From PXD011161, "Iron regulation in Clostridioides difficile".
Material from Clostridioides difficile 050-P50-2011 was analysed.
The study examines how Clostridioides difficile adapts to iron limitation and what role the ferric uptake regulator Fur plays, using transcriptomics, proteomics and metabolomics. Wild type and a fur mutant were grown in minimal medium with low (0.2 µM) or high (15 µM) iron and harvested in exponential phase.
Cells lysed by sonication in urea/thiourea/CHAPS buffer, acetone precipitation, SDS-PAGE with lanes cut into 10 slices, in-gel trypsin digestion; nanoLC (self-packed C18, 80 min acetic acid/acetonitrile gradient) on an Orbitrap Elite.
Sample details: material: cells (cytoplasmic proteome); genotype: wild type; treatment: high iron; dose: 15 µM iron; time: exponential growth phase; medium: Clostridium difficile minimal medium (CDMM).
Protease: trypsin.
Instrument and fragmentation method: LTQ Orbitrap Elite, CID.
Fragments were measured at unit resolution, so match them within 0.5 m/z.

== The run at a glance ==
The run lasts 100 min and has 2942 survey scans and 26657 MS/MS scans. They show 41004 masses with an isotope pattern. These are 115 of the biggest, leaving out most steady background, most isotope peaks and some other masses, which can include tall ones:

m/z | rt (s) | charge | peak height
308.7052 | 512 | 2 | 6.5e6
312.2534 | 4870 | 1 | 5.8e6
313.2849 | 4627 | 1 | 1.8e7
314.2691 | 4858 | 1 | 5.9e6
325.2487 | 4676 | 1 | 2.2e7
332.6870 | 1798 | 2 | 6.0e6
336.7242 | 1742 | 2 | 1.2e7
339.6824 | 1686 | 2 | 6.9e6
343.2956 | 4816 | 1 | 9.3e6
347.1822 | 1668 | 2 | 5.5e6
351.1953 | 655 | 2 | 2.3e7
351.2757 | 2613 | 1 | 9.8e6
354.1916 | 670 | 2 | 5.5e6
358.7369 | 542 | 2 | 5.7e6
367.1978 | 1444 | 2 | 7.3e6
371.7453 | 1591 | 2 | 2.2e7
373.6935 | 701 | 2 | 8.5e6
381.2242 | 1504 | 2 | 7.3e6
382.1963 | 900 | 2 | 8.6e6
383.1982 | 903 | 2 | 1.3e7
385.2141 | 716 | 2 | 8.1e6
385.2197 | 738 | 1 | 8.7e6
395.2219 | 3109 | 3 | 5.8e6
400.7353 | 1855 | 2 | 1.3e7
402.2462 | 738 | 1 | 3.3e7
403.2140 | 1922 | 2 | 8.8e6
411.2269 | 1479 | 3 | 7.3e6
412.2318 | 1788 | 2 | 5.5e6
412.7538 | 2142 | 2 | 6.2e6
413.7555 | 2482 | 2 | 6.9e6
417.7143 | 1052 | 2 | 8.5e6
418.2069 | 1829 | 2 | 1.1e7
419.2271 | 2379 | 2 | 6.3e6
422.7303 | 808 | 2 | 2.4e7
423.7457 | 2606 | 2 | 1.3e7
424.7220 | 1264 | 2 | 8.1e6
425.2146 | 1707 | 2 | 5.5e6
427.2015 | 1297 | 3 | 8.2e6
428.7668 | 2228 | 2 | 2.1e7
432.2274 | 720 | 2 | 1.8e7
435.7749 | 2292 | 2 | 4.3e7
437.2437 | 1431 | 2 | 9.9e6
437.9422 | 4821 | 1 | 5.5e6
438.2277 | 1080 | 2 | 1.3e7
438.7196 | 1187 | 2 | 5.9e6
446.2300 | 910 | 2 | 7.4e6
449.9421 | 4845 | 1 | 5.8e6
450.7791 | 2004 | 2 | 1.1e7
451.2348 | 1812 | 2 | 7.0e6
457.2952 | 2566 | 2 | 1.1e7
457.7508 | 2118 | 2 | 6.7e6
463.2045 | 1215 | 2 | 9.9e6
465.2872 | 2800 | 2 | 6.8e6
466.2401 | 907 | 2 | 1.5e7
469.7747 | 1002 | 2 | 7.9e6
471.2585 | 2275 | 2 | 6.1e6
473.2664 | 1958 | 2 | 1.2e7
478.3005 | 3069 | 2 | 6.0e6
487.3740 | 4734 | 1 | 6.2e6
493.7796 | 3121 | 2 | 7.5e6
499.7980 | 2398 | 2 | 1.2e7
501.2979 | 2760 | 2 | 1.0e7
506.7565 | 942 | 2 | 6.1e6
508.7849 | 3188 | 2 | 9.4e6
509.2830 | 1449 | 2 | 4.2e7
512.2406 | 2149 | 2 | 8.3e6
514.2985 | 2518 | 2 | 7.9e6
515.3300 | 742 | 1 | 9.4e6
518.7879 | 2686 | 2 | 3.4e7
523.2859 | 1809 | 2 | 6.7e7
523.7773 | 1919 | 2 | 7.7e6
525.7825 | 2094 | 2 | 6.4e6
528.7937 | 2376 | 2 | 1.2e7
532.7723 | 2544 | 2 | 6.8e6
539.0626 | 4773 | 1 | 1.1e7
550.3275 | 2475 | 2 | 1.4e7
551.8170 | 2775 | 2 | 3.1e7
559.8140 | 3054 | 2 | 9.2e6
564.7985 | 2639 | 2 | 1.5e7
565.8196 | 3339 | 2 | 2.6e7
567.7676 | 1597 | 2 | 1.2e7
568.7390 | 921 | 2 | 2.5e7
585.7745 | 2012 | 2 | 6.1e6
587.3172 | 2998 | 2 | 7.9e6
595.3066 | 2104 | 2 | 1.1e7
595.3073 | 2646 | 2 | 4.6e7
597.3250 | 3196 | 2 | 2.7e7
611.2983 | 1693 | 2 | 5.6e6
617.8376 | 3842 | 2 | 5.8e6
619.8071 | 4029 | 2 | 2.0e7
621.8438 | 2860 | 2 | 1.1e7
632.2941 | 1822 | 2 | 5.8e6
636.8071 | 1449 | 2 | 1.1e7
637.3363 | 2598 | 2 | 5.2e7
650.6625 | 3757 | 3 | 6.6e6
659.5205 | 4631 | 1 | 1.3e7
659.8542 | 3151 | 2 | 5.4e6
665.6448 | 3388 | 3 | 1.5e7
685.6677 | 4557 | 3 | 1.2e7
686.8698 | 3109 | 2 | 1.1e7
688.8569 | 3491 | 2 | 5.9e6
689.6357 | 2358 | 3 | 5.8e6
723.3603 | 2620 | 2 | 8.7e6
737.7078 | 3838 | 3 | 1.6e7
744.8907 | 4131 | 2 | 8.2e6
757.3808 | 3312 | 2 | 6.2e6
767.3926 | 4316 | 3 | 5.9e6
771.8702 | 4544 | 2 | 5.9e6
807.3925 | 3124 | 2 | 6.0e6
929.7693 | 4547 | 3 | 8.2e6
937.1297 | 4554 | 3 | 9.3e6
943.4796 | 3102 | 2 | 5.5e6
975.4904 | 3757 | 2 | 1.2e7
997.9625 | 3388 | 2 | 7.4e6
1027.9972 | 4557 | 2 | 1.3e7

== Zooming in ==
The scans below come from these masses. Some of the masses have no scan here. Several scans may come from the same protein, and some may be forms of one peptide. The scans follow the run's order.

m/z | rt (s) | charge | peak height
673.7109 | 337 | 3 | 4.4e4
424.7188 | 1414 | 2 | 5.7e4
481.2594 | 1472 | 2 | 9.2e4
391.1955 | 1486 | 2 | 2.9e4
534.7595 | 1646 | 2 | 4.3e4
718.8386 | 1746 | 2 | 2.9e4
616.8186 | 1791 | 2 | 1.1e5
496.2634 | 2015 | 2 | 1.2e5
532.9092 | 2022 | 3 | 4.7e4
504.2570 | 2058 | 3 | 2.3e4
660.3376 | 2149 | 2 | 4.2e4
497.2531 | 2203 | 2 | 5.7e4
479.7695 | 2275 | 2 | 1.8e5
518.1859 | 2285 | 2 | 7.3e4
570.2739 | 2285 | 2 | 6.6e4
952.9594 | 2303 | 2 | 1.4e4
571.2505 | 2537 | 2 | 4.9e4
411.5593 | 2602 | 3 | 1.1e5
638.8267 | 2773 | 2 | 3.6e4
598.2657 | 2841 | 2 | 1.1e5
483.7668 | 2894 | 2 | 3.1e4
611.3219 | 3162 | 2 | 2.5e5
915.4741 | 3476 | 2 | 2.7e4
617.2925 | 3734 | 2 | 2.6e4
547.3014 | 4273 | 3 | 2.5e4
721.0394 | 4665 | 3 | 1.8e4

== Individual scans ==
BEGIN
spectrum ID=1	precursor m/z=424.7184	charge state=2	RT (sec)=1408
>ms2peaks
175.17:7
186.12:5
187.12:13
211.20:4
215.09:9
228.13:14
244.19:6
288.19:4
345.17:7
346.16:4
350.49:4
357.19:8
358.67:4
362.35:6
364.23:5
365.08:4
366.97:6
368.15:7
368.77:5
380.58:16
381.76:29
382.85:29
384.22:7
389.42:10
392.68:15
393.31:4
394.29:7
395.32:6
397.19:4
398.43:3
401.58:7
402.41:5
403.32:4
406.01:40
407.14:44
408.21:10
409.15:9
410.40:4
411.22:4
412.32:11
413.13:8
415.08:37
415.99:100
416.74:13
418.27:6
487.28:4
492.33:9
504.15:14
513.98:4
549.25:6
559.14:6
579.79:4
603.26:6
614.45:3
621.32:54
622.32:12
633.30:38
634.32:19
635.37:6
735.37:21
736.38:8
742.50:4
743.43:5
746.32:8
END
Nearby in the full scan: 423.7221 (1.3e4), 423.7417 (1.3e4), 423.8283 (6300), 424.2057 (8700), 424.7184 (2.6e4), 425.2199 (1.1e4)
Interpretation: INEM[Oxidation]GLR (0.99)
Fragment assignments:
| m/z | ion |
|---|---|
| 175.17 | y1+ |
| 211.20 | b2-NH3+ |
| 228.13 | b2+ |
| 288.19 | y2+ |
| 345.17 | y3+ |
| 357.19 | b3+ |
| 415.99 | parent-H2O++ |
| 487.28 | b4-NH3+ |
| 492.33 | y4+ |
| 504.15 | b4+ |
| 603.26 | y5-H2O+ |
| 621.32 | y5+ |
| 622.32 | y5+ M+1 |
| 735.37 | y6+ |
| 736.38 | y6+ M+1 |

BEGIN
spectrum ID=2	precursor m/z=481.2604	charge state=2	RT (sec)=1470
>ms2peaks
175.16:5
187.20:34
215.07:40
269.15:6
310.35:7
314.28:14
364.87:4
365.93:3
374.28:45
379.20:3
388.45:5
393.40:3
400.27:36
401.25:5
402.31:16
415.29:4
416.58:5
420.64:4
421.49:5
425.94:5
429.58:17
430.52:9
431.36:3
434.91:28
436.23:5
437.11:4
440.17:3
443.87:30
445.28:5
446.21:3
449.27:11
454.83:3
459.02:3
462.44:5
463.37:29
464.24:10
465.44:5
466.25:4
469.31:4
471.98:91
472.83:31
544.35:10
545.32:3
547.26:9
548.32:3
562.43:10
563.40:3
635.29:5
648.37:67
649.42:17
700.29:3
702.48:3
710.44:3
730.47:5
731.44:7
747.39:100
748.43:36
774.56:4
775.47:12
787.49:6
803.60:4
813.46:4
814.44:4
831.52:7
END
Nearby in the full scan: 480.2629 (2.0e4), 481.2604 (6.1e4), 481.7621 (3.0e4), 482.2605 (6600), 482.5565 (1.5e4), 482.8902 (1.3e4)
Interpretation: TLVTM[Oxidation]PQR (0.99)
Fragment assignments:
| m/z | ion |
|---|---|
| 175.16 | y1+ |
| 187.20 | a2+ |
| 215.07 | b2+ |
| 314.28 | b3+ |
| 374.28 | y6++ |
| 400.27 | y3+ |
| 401.25 | y3+ M+1 |
| 415.29 | b4+ |
| 471.98 | parent-H2O++ |
| 544.35 | b5-H2O+ |
| 545.32 | b5-H2O+ M+1 |
| 547.26 | y4+ |
| 548.32 | y4+ M+1 |
| 562.43 | b5+ |
| 563.40 | b5+ M+1 |
| 648.37 | y5+ |
| 649.42 | y5+ M+1 |
| 730.47 | y6-NH3+ |
| 747.39 | y6+ |
| 748.43 | y6+ M+1 |
| 787.49 | b7+ |

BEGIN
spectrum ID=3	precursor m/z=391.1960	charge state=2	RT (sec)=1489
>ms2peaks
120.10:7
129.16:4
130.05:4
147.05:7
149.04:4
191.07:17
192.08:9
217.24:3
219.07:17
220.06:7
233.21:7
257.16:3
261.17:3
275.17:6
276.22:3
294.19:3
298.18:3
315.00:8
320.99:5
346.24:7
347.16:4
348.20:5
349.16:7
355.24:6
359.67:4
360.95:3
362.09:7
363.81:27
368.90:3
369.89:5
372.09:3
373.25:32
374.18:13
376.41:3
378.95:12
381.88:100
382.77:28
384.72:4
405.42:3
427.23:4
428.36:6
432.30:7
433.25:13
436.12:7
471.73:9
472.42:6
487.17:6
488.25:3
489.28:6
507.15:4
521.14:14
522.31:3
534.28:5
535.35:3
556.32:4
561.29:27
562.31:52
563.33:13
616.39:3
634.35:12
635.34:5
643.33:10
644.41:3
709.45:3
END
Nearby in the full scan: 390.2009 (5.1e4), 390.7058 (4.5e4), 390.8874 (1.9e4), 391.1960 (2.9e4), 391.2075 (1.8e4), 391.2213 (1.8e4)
Interpretation: none found

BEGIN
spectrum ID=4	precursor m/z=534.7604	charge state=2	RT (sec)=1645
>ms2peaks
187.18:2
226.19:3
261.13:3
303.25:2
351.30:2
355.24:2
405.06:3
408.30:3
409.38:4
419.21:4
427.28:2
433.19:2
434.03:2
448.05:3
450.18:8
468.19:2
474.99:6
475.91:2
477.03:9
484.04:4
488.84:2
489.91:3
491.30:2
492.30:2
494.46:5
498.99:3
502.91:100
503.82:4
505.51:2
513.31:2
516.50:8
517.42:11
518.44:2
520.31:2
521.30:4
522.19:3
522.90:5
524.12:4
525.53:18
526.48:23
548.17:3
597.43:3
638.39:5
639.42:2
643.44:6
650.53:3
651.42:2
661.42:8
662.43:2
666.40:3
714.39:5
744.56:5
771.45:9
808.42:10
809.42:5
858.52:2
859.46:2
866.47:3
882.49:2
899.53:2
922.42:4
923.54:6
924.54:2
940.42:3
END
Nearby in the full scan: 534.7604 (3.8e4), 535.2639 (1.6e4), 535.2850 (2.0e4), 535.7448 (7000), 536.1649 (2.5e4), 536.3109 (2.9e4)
Interpretation: RM[Oxidation]DEIFNK (0.70); else none of these (0.30)
Fragment assignments:
| m/z | ion |
|---|---|
| 408.30 | y3+ |
| 419.21 | b3+ |
| 521.30 | y4+ |
| 525.53 | parent-H2O++ |
| 548.17 | b4+ |
| 661.42 | b5+ |
| 662.43 | b5+ M+1 |
| 808.42 | b6+ |
| 809.42 | b6+ M+1 |
| 922.42 | b7+ |

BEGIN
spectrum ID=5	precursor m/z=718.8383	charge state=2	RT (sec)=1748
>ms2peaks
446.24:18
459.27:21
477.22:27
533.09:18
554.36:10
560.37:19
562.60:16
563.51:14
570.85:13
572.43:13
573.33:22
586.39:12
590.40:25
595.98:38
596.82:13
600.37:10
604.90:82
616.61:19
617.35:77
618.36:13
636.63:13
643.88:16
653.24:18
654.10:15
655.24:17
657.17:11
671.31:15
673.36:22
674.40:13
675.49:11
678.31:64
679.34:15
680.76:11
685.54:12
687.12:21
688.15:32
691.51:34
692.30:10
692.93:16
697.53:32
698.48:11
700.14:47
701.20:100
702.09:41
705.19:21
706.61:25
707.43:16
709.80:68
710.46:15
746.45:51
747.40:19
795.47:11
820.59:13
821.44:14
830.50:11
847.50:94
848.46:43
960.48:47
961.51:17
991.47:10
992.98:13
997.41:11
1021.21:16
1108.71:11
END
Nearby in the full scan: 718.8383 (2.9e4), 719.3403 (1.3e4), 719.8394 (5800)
Interpretation: IDTM[Oxidation]ITEGNNNAK (0.99)
Fragment assignments:
| m/z | ion |
|---|---|
| 446.24 | y4+ |
| 459.27 | b4-H2O+ |
| 477.22 | b4+ |
| 554.36 | y10++ |
| 560.37 | y5+ |
| 572.43 | b5-H2O+ |
| 590.40 | b5+ |
| 600.37 | y6-NH3+ |
| 604.90 | y11++ |
| 617.35 | y6+ |
| 618.36 | y6+ M+1 |
| 673.36 | b6-H2O+ |
| 691.51 | b6+ |
| 709.80 | parent-H2O++ |
| 746.45 | y7+ |
| 747.40 | y7+ M+1 |
| 830.50 | y8-NH3+ |
| 847.50 | y8+ |
| 848.46 | y8+ M+1 |
| 960.48 | y9+ |
| 961.51 | y9+ M+1 |
| 991.47 | b9+ |

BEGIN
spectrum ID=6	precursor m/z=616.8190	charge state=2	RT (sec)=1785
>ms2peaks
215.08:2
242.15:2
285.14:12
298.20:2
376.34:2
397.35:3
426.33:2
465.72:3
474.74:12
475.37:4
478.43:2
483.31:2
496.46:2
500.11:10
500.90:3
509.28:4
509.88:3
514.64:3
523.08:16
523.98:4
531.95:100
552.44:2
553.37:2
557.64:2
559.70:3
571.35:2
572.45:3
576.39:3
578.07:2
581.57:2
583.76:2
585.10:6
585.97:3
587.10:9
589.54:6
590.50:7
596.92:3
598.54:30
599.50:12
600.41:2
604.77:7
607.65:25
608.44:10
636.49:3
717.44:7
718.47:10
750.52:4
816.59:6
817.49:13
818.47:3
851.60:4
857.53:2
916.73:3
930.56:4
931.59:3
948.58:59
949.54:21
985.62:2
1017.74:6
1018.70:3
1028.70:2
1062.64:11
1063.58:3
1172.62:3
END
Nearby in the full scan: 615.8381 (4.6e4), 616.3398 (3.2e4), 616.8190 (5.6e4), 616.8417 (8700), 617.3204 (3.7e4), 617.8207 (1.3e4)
Interpretation: AVNPTNIM[Oxidation]GATK (0.99)
Fragment assignments:
| m/z | ion |
|---|---|
| 285.14 | b3+ |
| 376.34 | y4+ |
| 426.33 | y8++ |
| 474.74 | y9++ |
| 483.31 | b5+ |
| 523.08 | y10-H2O++ or y5+ |
| 531.95 | y10++ |
| 607.65 | parent-H2O++ |
| 636.49 | y6+ |
| 750.52 | y7+ |
| 851.60 | y8+ |
| 857.53 | b8+ |
| 930.56 | y9-H2O+ |
| 948.58 | y9+ |
| 949.54 | y9+ M+1 |
| 985.62 | b10+ |
| 1062.64 | y10+ |
| 1063.58 | y10+ M+1 |

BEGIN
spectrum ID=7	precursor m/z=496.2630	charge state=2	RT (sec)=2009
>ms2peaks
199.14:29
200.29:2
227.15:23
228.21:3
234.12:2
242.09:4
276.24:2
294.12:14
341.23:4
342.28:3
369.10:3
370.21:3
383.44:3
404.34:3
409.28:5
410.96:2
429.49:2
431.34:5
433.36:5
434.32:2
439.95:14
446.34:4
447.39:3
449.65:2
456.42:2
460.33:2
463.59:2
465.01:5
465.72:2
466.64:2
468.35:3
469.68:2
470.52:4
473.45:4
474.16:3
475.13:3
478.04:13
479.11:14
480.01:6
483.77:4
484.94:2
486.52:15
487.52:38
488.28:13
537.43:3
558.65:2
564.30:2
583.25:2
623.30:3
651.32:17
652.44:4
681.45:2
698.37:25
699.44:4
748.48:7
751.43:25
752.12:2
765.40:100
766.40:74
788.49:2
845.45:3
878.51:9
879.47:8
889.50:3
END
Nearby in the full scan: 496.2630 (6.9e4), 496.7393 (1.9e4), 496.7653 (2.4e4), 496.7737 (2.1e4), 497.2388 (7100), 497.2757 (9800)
Interpretation: ILNNQDFK (0.99)
Fragment assignments:
| m/z | ion |
|---|---|
| 199.14 | a2+ |
| 227.15 | b2+ |
| 276.24 | y2-H2O+ |
| 294.12 | y2+ |
| 341.23 | b3+ |
| 409.28 | y3+ |
| 439.95 | y7++ |
| 487.52 | parent-H2O++ |
| 583.25 | b5+ |
| 651.32 | y5+ |
| 652.44 | y5+ M+1 |
| 698.37 | b6+ |
| 699.44 | b6+ M+1 |
| 765.40 | y6+ |
| 845.45 | b7+ |
| 878.51 | y7+ |

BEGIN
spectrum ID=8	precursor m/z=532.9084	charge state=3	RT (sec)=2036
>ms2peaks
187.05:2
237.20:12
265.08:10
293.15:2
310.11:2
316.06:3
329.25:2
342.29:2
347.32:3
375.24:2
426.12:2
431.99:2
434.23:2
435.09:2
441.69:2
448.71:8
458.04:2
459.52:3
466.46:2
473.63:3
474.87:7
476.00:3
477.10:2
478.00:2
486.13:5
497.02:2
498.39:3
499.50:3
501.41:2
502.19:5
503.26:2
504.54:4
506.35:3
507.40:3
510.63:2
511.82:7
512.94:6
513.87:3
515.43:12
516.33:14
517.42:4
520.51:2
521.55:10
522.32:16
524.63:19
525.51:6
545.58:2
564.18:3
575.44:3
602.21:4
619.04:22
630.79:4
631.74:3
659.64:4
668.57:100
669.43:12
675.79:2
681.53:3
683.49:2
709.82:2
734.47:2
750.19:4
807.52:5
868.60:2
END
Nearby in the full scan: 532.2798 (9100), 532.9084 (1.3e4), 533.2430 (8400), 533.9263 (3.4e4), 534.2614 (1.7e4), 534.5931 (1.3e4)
Interpretation: no peptide assigned

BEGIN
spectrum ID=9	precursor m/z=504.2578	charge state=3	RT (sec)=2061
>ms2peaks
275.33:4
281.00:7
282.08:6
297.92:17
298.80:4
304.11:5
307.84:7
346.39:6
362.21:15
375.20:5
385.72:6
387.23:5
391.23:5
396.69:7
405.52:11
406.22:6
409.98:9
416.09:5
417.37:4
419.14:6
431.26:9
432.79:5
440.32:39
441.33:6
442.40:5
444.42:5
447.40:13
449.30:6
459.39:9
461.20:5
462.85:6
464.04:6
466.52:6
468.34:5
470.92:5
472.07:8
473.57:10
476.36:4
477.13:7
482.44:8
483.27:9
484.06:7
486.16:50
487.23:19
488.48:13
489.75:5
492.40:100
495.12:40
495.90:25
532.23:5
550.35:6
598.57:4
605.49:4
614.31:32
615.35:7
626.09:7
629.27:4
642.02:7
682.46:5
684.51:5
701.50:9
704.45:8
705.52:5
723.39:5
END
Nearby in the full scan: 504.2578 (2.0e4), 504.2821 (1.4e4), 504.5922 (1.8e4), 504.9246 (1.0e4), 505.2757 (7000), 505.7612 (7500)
Interpretation: none found

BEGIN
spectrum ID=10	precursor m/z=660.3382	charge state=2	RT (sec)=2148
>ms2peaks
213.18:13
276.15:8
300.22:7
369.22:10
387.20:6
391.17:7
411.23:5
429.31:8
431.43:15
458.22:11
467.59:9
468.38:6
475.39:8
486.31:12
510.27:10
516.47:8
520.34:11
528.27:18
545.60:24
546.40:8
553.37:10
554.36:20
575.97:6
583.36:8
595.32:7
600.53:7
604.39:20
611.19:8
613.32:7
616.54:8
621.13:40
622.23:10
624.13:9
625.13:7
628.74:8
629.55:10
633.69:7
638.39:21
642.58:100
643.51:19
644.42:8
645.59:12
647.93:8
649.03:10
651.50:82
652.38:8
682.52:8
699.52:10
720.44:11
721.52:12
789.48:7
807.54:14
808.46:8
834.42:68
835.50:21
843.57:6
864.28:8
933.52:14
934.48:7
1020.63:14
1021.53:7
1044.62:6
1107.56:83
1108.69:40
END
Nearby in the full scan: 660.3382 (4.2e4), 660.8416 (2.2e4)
Interpretation: VLSSVNVTEDEK (0.99)
Fragment assignments:
| m/z | ion |
|---|---|
| 213.18 | b2+ |
| 276.15 | y2+ |
| 300.22 | b3+ |
| 369.22 | b4-H2O+ |
| 387.20 | b4+ |
| 391.17 | y3+ |
| 458.22 | y8-H2O++ or a5+ |
| 486.31 | b5+ |
| 520.34 | y4+ |
| 554.36 | y10++ |
| 583.36 | b6-NH3+ |
| 621.13 | y5+ |
| 622.23 | y5+ M+1 |
| 651.50 | parent-H2O++ |
| 682.52 | b7-NH3+ |
| 699.52 | b7+ |
| 720.44 | y6+ |
| 834.42 | y7+ |
| 835.50 | y7+ M+1 |
| 933.52 | y8+ |
| 934.48 | y8+ M+1 |
| 1020.63 | y9+ |
| 1021.53 | y9+ M+1 |
| 1044.62 | b10+ |
| 1107.56 | y10+ |
| 1108.69 | y10+ M+1 |

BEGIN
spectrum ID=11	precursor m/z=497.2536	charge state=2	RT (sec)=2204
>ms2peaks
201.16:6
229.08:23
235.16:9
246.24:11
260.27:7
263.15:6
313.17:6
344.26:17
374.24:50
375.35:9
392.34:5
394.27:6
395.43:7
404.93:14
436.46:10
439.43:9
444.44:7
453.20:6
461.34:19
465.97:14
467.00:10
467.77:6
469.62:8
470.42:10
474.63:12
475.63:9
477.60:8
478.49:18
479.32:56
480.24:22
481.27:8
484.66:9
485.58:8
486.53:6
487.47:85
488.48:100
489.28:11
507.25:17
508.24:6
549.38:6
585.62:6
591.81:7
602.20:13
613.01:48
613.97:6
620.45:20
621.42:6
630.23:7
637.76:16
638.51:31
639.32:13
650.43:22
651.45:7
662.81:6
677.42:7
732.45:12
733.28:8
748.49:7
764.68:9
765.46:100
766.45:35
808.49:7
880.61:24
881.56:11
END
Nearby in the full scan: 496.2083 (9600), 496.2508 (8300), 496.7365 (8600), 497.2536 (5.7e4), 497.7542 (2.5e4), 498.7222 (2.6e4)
Interpretation: IDDYIQAR (0.99)
Fragment assignments:
| m/z | ion |
|---|---|
| 201.16 | a2+ |
| 229.08 | b2+ |
| 246.24 | y2+ |
| 344.26 | b3+ |
| 374.24 | y3+ |
| 375.35 | y3+ M+1 |
| 487.47 | y4+ |
| 488.48 | parent-H2O++ |
| 507.25 | b4+ |
| 508.24 | b4+ M+1 |
| 620.45 | b5+ |
| 621.42 | b5+ M+1 |
| 650.43 | y5+ |
| 651.45 | y5+ M+1 |
| 765.46 | y6+ |
| 766.45 | y6+ M+1 |
| 880.61 | y7+ |
| 881.56 | y7+ M+1 |

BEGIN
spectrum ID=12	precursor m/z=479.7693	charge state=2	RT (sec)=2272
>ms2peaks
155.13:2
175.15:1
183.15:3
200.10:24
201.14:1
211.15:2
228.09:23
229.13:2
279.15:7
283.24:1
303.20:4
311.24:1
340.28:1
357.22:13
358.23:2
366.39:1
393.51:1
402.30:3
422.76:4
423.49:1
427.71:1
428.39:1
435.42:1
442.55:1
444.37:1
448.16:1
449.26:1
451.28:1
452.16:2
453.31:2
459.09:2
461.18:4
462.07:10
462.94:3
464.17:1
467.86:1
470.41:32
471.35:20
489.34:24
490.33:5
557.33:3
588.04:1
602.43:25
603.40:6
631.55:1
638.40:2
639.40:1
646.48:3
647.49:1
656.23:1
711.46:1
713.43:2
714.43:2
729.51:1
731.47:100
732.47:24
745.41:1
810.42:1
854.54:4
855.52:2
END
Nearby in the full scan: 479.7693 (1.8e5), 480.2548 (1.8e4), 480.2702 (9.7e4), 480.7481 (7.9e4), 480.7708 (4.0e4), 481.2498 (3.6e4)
Interpretation: NIEISVQR (0.99)
Fragment assignments:
| m/z | ion |
|---|---|
| 200.10 | a2+ |
| 228.09 | b2+ |
| 303.20 | y2+ |
| 357.22 | b3+ |
| 358.23 | b3+ M+1 |
| 402.30 | y3+ |
| 422.76 | y7++ |
| 489.34 | y4+ |
| 490.33 | y4+ M+1 |
| 557.33 | b5+ |
| 602.43 | y5+ |
| 603.40 | y5+ M+1 |
| 638.40 | b6-H2O+ |
| 713.43 | y6-H2O+ |
| 714.43 | y6-NH3+ |
| 731.47 | y6+ |
| 732.47 | y6+ M+1 |

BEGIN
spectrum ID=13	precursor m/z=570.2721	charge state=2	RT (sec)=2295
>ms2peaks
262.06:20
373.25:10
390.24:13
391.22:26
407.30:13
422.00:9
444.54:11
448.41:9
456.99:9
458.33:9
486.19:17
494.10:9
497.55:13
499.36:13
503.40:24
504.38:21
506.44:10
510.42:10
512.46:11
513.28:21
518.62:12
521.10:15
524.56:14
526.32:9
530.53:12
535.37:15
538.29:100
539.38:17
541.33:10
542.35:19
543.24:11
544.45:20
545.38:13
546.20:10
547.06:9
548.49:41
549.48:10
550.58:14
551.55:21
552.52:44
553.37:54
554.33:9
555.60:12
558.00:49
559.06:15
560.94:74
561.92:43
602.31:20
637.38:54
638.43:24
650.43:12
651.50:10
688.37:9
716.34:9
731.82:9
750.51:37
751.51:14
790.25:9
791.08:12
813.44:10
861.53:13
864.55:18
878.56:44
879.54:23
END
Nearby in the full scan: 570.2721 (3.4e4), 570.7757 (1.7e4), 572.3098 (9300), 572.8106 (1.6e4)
Interpretation: NM[Oxidation]QIVFDEK (0.99)
Fragment assignments:
| m/z | ion |
|---|---|
| 262.06 | b2+ |
| 373.25 | y3-H2O+ or b3-NH3+ |
| 390.24 | b3+ |
| 391.22 | y3+ |
| 513.28 | y8++ |
| 538.29 | y4+ |
| 539.38 | y4+ M+1 |
| 560.94 | parent-H2O++ |
| 602.31 | b5+ |
| 637.38 | y5+ |
| 638.43 | y5+ M+1 |
| 750.51 | y6+ |
| 751.51 | y6+ M+1 |
| 861.53 | y7-NH3+ |
| 878.56 | y7+ |
| 879.54 | y7+ M+1 |

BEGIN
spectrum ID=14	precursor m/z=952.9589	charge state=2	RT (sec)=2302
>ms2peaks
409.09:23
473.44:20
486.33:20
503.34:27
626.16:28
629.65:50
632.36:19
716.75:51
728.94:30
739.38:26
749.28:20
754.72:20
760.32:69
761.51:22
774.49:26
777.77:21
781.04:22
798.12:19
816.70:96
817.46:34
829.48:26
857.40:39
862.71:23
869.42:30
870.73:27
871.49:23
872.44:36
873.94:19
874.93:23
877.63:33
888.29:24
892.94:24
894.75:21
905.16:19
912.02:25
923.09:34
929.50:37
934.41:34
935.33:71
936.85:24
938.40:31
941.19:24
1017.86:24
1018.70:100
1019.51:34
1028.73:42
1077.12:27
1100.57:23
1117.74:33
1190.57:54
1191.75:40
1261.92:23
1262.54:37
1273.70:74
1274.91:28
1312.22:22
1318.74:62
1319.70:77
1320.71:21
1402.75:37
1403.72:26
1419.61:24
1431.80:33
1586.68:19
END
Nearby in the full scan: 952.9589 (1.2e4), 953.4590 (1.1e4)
Interpretation: GTDISLGAGDKEEEQEVK (0.99)
Fragment assignments:
| m/z | ion |
|---|---|
| 486.33 | y4-NH3+ |
| 503.34 | y4+ |
| 632.36 | y5+ |
| 716.75 | y13++ |
| 761.51 | y6+ |
| 816.70 | y15++ |
| 869.42 | b10-H2O+ |
| 873.94 | y16++ |
| 1018.70 | y8+ |
| 1019.51 | y8+ M+1 |
| 1190.57 | y10+ |
| 1191.75 | y10+ M+1 |
| 1273.70 | b13+ |
| 1318.74 | y12+ |
| 1402.75 | b14+ |
| 1403.72 | b14+ M+1 |
| 1431.80 | y13+ |

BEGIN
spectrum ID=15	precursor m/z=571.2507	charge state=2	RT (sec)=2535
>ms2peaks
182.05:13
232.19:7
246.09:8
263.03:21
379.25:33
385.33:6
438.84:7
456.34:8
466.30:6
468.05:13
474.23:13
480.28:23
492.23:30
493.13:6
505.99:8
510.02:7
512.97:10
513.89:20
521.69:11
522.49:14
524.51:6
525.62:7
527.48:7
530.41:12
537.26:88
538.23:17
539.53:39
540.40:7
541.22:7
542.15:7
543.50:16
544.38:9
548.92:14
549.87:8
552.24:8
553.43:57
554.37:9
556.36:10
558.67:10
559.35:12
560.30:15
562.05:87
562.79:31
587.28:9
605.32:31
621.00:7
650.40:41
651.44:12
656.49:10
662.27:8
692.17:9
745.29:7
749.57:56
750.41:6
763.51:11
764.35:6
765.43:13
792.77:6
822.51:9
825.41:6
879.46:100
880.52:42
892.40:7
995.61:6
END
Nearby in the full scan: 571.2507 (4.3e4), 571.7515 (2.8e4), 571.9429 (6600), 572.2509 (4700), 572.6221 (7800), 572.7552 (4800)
Interpretation: DM[Oxidation]GGDLGTFGR (0.99)
Fragment assignments:
| m/z | ion |
|---|---|
| 232.19 | y2+ |
| 263.03 | b2+ |
| 379.25 | y3+ |
| 474.23 | b5-H2O+ |
| 480.28 | y4+ |
| 492.23 | b5+ |
| 493.13 | b5+ M+1 |
| 513.89 | y10++ |
| 537.26 | y5+ |
| 538.23 | y5+ M+1 |
| 562.05 | parent-H2O++ |
| 587.28 | b6-H2O+ |
| 605.32 | b6+ |
| 650.40 | y6+ |
| 651.44 | y6+ M+1 |
| 662.27 | b7+ |
| 745.29 | b8-H2O+ |
| 765.43 | y7+ |
| 822.51 | y8+ |
| 879.46 | y9+ |
| 880.52 | y9+ M+1 |
| 892.40 | b9-H2O+ |

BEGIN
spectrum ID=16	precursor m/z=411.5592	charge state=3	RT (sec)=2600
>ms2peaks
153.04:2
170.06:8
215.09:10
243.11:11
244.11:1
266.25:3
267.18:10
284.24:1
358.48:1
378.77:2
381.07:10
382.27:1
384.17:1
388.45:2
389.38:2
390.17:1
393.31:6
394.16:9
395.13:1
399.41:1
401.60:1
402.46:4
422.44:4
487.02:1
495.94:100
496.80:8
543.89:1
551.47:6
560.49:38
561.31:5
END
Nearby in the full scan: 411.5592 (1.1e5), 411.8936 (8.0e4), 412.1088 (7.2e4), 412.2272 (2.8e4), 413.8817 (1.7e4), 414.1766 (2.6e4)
Interpretation: IEFSGLRPGEK (0.99)
Fragment assignments:
| m/z | ion |
|---|---|
| 215.09 | a2+ |
| 243.11 | b2+ |
| 378.77 | y7++ |
| 393.31 | b7-H2O++ |
| 402.46 | b7++ |
| 422.44 | y8++ |
| 495.94 | y9++ |
| 551.47 | y10-H2O++ |
| 560.49 | y10++ |

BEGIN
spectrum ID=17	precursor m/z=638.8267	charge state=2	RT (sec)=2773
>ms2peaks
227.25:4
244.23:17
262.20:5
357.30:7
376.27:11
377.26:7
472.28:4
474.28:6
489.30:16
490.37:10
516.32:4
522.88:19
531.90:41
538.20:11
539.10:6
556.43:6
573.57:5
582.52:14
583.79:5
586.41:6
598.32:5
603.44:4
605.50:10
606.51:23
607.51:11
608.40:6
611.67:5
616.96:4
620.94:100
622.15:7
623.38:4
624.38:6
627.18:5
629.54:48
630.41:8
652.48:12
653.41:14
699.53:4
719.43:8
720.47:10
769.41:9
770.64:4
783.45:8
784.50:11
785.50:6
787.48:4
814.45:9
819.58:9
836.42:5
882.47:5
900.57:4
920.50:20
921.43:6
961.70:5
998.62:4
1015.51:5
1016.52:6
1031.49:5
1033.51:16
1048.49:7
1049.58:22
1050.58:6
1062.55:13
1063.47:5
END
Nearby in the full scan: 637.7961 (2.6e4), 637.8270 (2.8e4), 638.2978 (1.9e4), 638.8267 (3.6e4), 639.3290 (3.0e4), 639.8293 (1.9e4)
Interpretation: ITTM[Oxidation]DLNDIPK (0.99)
Fragment assignments:
| m/z | ion |
|---|---|
| 227.25 | y2-NH3+ |
| 244.23 | y2+ |
| 357.30 | y3+ |
| 472.28 | y4+ |
| 522.88 | y9-H2O++ |
| 531.90 | y9++ |
| 582.52 | y10++ |
| 586.41 | y5+ |
| 629.54 | parent-H2O++ |
| 699.53 | y6+ |
| 787.48 | b7-H2O+ |
| 814.45 | y7+ |
| 920.50 | b8+ |
| 921.43 | b8+ M+1 |
| 1015.51 | b9-H2O+ |
| 1016.52 | b9-NH3+ |
| 1033.51 | b9+ |
| 1062.55 | y9+ |
| 1063.47 | y9+ M+1 |

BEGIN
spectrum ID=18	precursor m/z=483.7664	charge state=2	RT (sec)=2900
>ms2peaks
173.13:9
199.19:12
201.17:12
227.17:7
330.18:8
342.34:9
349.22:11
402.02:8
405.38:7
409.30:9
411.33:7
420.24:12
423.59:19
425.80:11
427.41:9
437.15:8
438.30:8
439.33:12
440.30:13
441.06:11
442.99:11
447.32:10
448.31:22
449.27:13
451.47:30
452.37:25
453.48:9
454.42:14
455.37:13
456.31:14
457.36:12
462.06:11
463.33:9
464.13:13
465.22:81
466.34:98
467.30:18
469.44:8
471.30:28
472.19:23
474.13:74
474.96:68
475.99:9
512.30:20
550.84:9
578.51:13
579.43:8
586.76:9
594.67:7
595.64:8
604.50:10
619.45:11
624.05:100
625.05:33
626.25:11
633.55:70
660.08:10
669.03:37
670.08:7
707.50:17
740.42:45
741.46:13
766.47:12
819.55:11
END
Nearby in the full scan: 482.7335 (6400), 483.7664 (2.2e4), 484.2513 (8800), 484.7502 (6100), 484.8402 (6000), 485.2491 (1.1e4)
Interpretation: LLDIYSSR (0.90)
Fragment assignments:
| m/z | ion |
|---|---|
| 199.19 | a2+ |
| 227.17 | b2+ |
| 342.34 | b3+ |
| 349.22 | y3+ |
| 427.41 | y7++ or a4+ |
| 512.30 | y4+ |
| 740.42 | y6+ |
| 741.46 | y6+ M+1 |

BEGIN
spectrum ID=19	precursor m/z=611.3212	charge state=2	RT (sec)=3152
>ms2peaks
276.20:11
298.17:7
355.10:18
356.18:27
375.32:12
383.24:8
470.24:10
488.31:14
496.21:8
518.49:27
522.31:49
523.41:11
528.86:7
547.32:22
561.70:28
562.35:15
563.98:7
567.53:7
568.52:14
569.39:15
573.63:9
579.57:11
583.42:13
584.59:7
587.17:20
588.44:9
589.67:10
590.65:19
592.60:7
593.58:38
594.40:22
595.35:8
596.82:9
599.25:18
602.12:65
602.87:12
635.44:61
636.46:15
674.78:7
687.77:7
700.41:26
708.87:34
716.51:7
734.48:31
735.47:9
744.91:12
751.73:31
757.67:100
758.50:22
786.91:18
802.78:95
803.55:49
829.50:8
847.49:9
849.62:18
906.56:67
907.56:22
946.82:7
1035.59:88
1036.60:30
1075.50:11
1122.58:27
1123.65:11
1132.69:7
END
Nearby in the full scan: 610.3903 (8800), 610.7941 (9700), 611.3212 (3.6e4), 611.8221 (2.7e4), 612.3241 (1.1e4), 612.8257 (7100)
Interpretation: VSEGDVLFVEK (0.99)
Fragment assignments:
| m/z | ion |
|---|---|
| 276.20 | y2+ |
| 298.17 | b3-H2O+ |
| 375.32 | y3+ |
| 470.24 | b5-H2O+ |
| 488.31 | b5+ |
| 518.49 | y9++ |
| 522.31 | y4+ |
| 523.41 | y4+ M+1 |
| 569.39 | b6-H2O+ |
| 602.12 | parent-H2O++ |
| 635.44 | y5+ |
| 636.46 | y5+ M+1 |
| 700.41 | b7+ |
| 716.51 | y6-H2O+ |
| 734.48 | y6+ |
| 735.47 | y6+ M+1 |
| 829.50 | b8-H2O+ |
| 847.49 | b8+ |
| 849.62 | y7+ |
| 906.56 | y8+ |
| 907.56 | y8+ M+1 |
| 1035.59 | y9+ |
| 1036.60 | y9+ M+1 |
| 1075.50 | b10+ |
| 1122.58 | y10+ |
| 1123.65 | y10+ M+1 |

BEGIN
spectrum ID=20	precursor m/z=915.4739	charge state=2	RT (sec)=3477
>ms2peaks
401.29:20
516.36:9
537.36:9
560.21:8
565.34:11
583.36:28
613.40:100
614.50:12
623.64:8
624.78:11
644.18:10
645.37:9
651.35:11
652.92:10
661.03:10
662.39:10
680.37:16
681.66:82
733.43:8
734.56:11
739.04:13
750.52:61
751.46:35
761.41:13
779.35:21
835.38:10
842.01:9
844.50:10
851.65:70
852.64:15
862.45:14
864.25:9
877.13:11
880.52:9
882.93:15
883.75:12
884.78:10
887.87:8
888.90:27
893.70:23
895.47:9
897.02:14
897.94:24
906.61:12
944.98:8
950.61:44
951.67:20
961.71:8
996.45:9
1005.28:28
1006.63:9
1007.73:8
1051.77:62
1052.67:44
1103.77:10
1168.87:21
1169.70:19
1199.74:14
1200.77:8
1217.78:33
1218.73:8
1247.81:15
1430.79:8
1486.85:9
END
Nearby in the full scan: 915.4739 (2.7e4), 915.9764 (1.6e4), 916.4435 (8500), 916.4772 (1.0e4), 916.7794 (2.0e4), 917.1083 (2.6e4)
Interpretation: [Gln->pyro-Glu]-QIEDGGPVTVTHPDIIR (0.99)
Fragment assignments:
| m/z | ion |
|---|---|
| 401.29 | y3+ |
| 516.36 | y4+ |
| 565.34 | b6-H2O+ |
| 583.36 | b6+ |
| 613.40 | y5+ |
| 614.50 | y5+ M+1 |
| 624.78 | y11++ |
| 652.92 | y12++ |
| 662.39 | b7-H2O+ |
| 680.37 | b7+ |
| 681.66 | y13++ |
| 733.43 | y6-NH3+ |
| 739.04 | y14++ |
| 750.52 | y6+ |
| 751.46 | y6+ M+1 |
| 761.41 | b8-H2O+ |
| 779.35 | b8+ |
| 851.65 | y7+ |
| 852.64 | y7+ M+1 |
| 862.45 | b9-H2O+ |
| 880.52 | b9+ |
| 906.61 | parent-H2O++ |
| 950.61 | y8+ |
| 951.67 | y8+ M+1 |
| 961.71 | b10-H2O+ |
| 1051.77 | y9+ |
| 1052.67 | y9+ M+1 |
| 1199.74 | b12-H2O+ |
| 1217.78 | b12+ |
| 1218.73 | b12+ M+1 |
| 1247.81 | y11+ |

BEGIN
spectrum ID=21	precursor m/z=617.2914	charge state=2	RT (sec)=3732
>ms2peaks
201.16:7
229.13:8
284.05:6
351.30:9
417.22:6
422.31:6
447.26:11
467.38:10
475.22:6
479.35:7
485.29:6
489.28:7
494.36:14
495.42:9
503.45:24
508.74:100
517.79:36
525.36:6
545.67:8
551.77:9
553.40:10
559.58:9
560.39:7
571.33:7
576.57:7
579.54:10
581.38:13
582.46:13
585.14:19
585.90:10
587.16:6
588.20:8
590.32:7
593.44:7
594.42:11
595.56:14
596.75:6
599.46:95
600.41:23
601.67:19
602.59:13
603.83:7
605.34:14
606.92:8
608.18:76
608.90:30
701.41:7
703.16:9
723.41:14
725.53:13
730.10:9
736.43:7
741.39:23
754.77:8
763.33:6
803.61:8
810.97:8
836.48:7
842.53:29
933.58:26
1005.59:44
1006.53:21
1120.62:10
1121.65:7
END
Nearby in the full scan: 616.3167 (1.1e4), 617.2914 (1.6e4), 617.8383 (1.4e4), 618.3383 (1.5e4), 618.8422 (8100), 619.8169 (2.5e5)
Interpretation: IDYTQDFFGK (0.98)
Fragment assignments:
| m/z | ion |
|---|---|
| 201.16 | a2+ |
| 229.13 | b2+ |
| 351.30 | y3+ |
| 475.22 | b4-H2O+ |
| 503.45 | y8++ |
| 593.44 | a5+ |
| 608.18 | parent-H2O++ |
| 723.41 | y6-H2O+ |
| 736.43 | b6+ |
| 741.39 | y6+ |
| 842.53 | y7+ |
| 1005.59 | y8+ |
| 1006.53 | y8+ M+1 |
| 1120.62 | y9+ |
| 1121.65 | y9+ M+1 |

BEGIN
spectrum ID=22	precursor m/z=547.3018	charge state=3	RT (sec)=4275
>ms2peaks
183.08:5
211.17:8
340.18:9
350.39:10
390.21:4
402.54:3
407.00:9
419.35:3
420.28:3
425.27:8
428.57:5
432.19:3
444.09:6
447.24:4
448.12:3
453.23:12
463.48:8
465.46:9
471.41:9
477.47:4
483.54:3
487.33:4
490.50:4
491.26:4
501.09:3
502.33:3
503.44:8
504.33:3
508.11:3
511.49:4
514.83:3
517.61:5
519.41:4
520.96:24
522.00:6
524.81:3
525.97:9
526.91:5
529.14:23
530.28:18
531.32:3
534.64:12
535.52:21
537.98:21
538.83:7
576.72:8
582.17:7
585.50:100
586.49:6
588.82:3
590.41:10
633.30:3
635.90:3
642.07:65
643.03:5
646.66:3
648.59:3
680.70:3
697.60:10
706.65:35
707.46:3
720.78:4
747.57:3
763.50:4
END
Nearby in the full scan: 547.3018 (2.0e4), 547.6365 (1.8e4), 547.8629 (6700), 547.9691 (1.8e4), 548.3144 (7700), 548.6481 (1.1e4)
Interpretation: EVEIEDLLGREPIK (0.99)
Fragment assignments:
| m/z | ion |
|---|---|
| 211.17 | b2-H2O+ |
| 340.18 | b3-H2O+ or y3-NH3+ |
| 350.39 | y6++ |
| 407.00 | y7++ |
| 453.23 | b4-H2O+ |
| 463.48 | y8++ |
| 520.96 | y9++ |
| 585.50 | y10++ |
| 642.07 | y11++ |
| 706.65 | y12++ |

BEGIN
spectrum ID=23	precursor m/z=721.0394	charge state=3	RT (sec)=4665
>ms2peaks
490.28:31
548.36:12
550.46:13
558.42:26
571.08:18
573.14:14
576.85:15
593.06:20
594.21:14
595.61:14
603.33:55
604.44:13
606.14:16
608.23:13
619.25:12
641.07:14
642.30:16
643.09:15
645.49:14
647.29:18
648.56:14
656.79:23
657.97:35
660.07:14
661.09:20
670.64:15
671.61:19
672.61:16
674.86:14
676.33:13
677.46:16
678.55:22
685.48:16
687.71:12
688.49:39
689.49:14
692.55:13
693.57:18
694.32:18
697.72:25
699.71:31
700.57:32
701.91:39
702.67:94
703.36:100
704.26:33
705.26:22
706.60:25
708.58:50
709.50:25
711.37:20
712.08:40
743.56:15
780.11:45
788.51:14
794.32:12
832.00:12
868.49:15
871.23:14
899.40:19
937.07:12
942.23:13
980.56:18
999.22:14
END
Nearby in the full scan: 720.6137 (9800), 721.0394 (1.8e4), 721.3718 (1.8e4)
Interpretation: ELNFAIVDEVDSILIDEAR (0.50); else none of these (0.50)
Fragment assignments:
| m/z | ion |
|---|---|
| 490.28 | y4+ |
| 603.33 | y5+ |
| 604.44 | y5+ M+1 |
| 657.97 | b12-H2O++ |
| 780.11 | b14++ |

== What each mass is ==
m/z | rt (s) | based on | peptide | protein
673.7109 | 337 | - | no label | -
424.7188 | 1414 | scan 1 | INEM[Oxidation]GLR | asnC
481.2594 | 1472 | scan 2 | TLVTM[Oxidation]PQR | eam
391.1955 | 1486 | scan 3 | no label | -
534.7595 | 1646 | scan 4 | RM[Oxidation]DEIFNK (uncertain) | Polysaccharide biosynthesis protein (A0A9P3TZ24), if the peptide is right
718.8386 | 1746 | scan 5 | IDTM[Oxidation]ITEGNNNAK | ytfL
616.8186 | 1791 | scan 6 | AVNPTNIM[Oxidation]GATK | Polysaccharide biosynthesis protein (A0A9P3TZ24)
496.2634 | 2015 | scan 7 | ILNNQDFK | uraA
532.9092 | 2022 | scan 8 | no label | -
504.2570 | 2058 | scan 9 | no label | -
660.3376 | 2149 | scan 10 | VLSSVNVTEDEK | Peptidylprolyl isomerase (A0A9P3YMC0)
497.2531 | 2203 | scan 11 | IDDYIQAR | eam
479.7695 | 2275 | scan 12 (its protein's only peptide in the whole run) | NIEISVQR | PTS system transporter subunit IIC (A0AB74R123) (rests on one peptide)
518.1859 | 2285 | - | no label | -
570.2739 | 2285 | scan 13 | NM[Oxidation]QIVFDEK | asnC
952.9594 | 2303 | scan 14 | GTDISLGAGDKEEEQEVK | secA2
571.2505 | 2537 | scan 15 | DM[Oxidation]GGDLGTFGR | Peptidylprolyl isomerase (A0A9P3YMC0)
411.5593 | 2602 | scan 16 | IEFSGLRPGEK | Polysaccharide biosynthesis protein (A0A9P3TZ24)
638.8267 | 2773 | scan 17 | ITTM[Oxidation]DLNDIPK | asnC
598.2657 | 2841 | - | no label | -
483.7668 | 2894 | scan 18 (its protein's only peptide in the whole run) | LLDIYSSR | Cation (Mg2+ and Co2+) transport-related, membrane protein (A0AAX3GVL7) (rests on one peptide)
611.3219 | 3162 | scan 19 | VSEGDVLFVEK | rplU
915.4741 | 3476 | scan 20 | [Gln->pyro-Glu]-QIEDGGPVTVTHPDIIR | Polysaccharide biosynthesis protein (A0A9P3TZ24)
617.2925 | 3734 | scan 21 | IDYTQDFFGK | asnC
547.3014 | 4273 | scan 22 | EVEIEDLLGREPIK | Polysaccharide biosynthesis protein (A0A9P3TZ24)
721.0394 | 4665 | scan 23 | ELNFAIVDEVDSILIDEAR (only a guess) | secA2, if the peptide is right

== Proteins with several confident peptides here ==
- Scans 1, 13, 17 and 21: 4 peptides of Asparagine--tRNA ligase (asnC, Q185B5). These scans cover residues 51-59, 178-188, 194-203 and 406-412 of its 465 residues.
- Scans 2 and 11: 2 peptides of Glutamate 2,3-aminomutase (eam, Q185C5). These scans cover residues 19-26 and 242-249 of its 422 residues.
- Scans 6, 16, 20 and 22: 4 peptides of Polysaccharide biosynthesis protein (KRQ00_003064, A0A9P3TZ24). These scans cover residues 269-282, 424-435, 475-491 and 547-557 of its 637 residues. Scan 4 may belong here too.
- Scans 10 and 15: 2 peptides of Peptidylprolyl isomerase (KRQ00_000484, A0A9P3YMC0). These scans cover residues 88-99 and 157-167 of its 251 residues.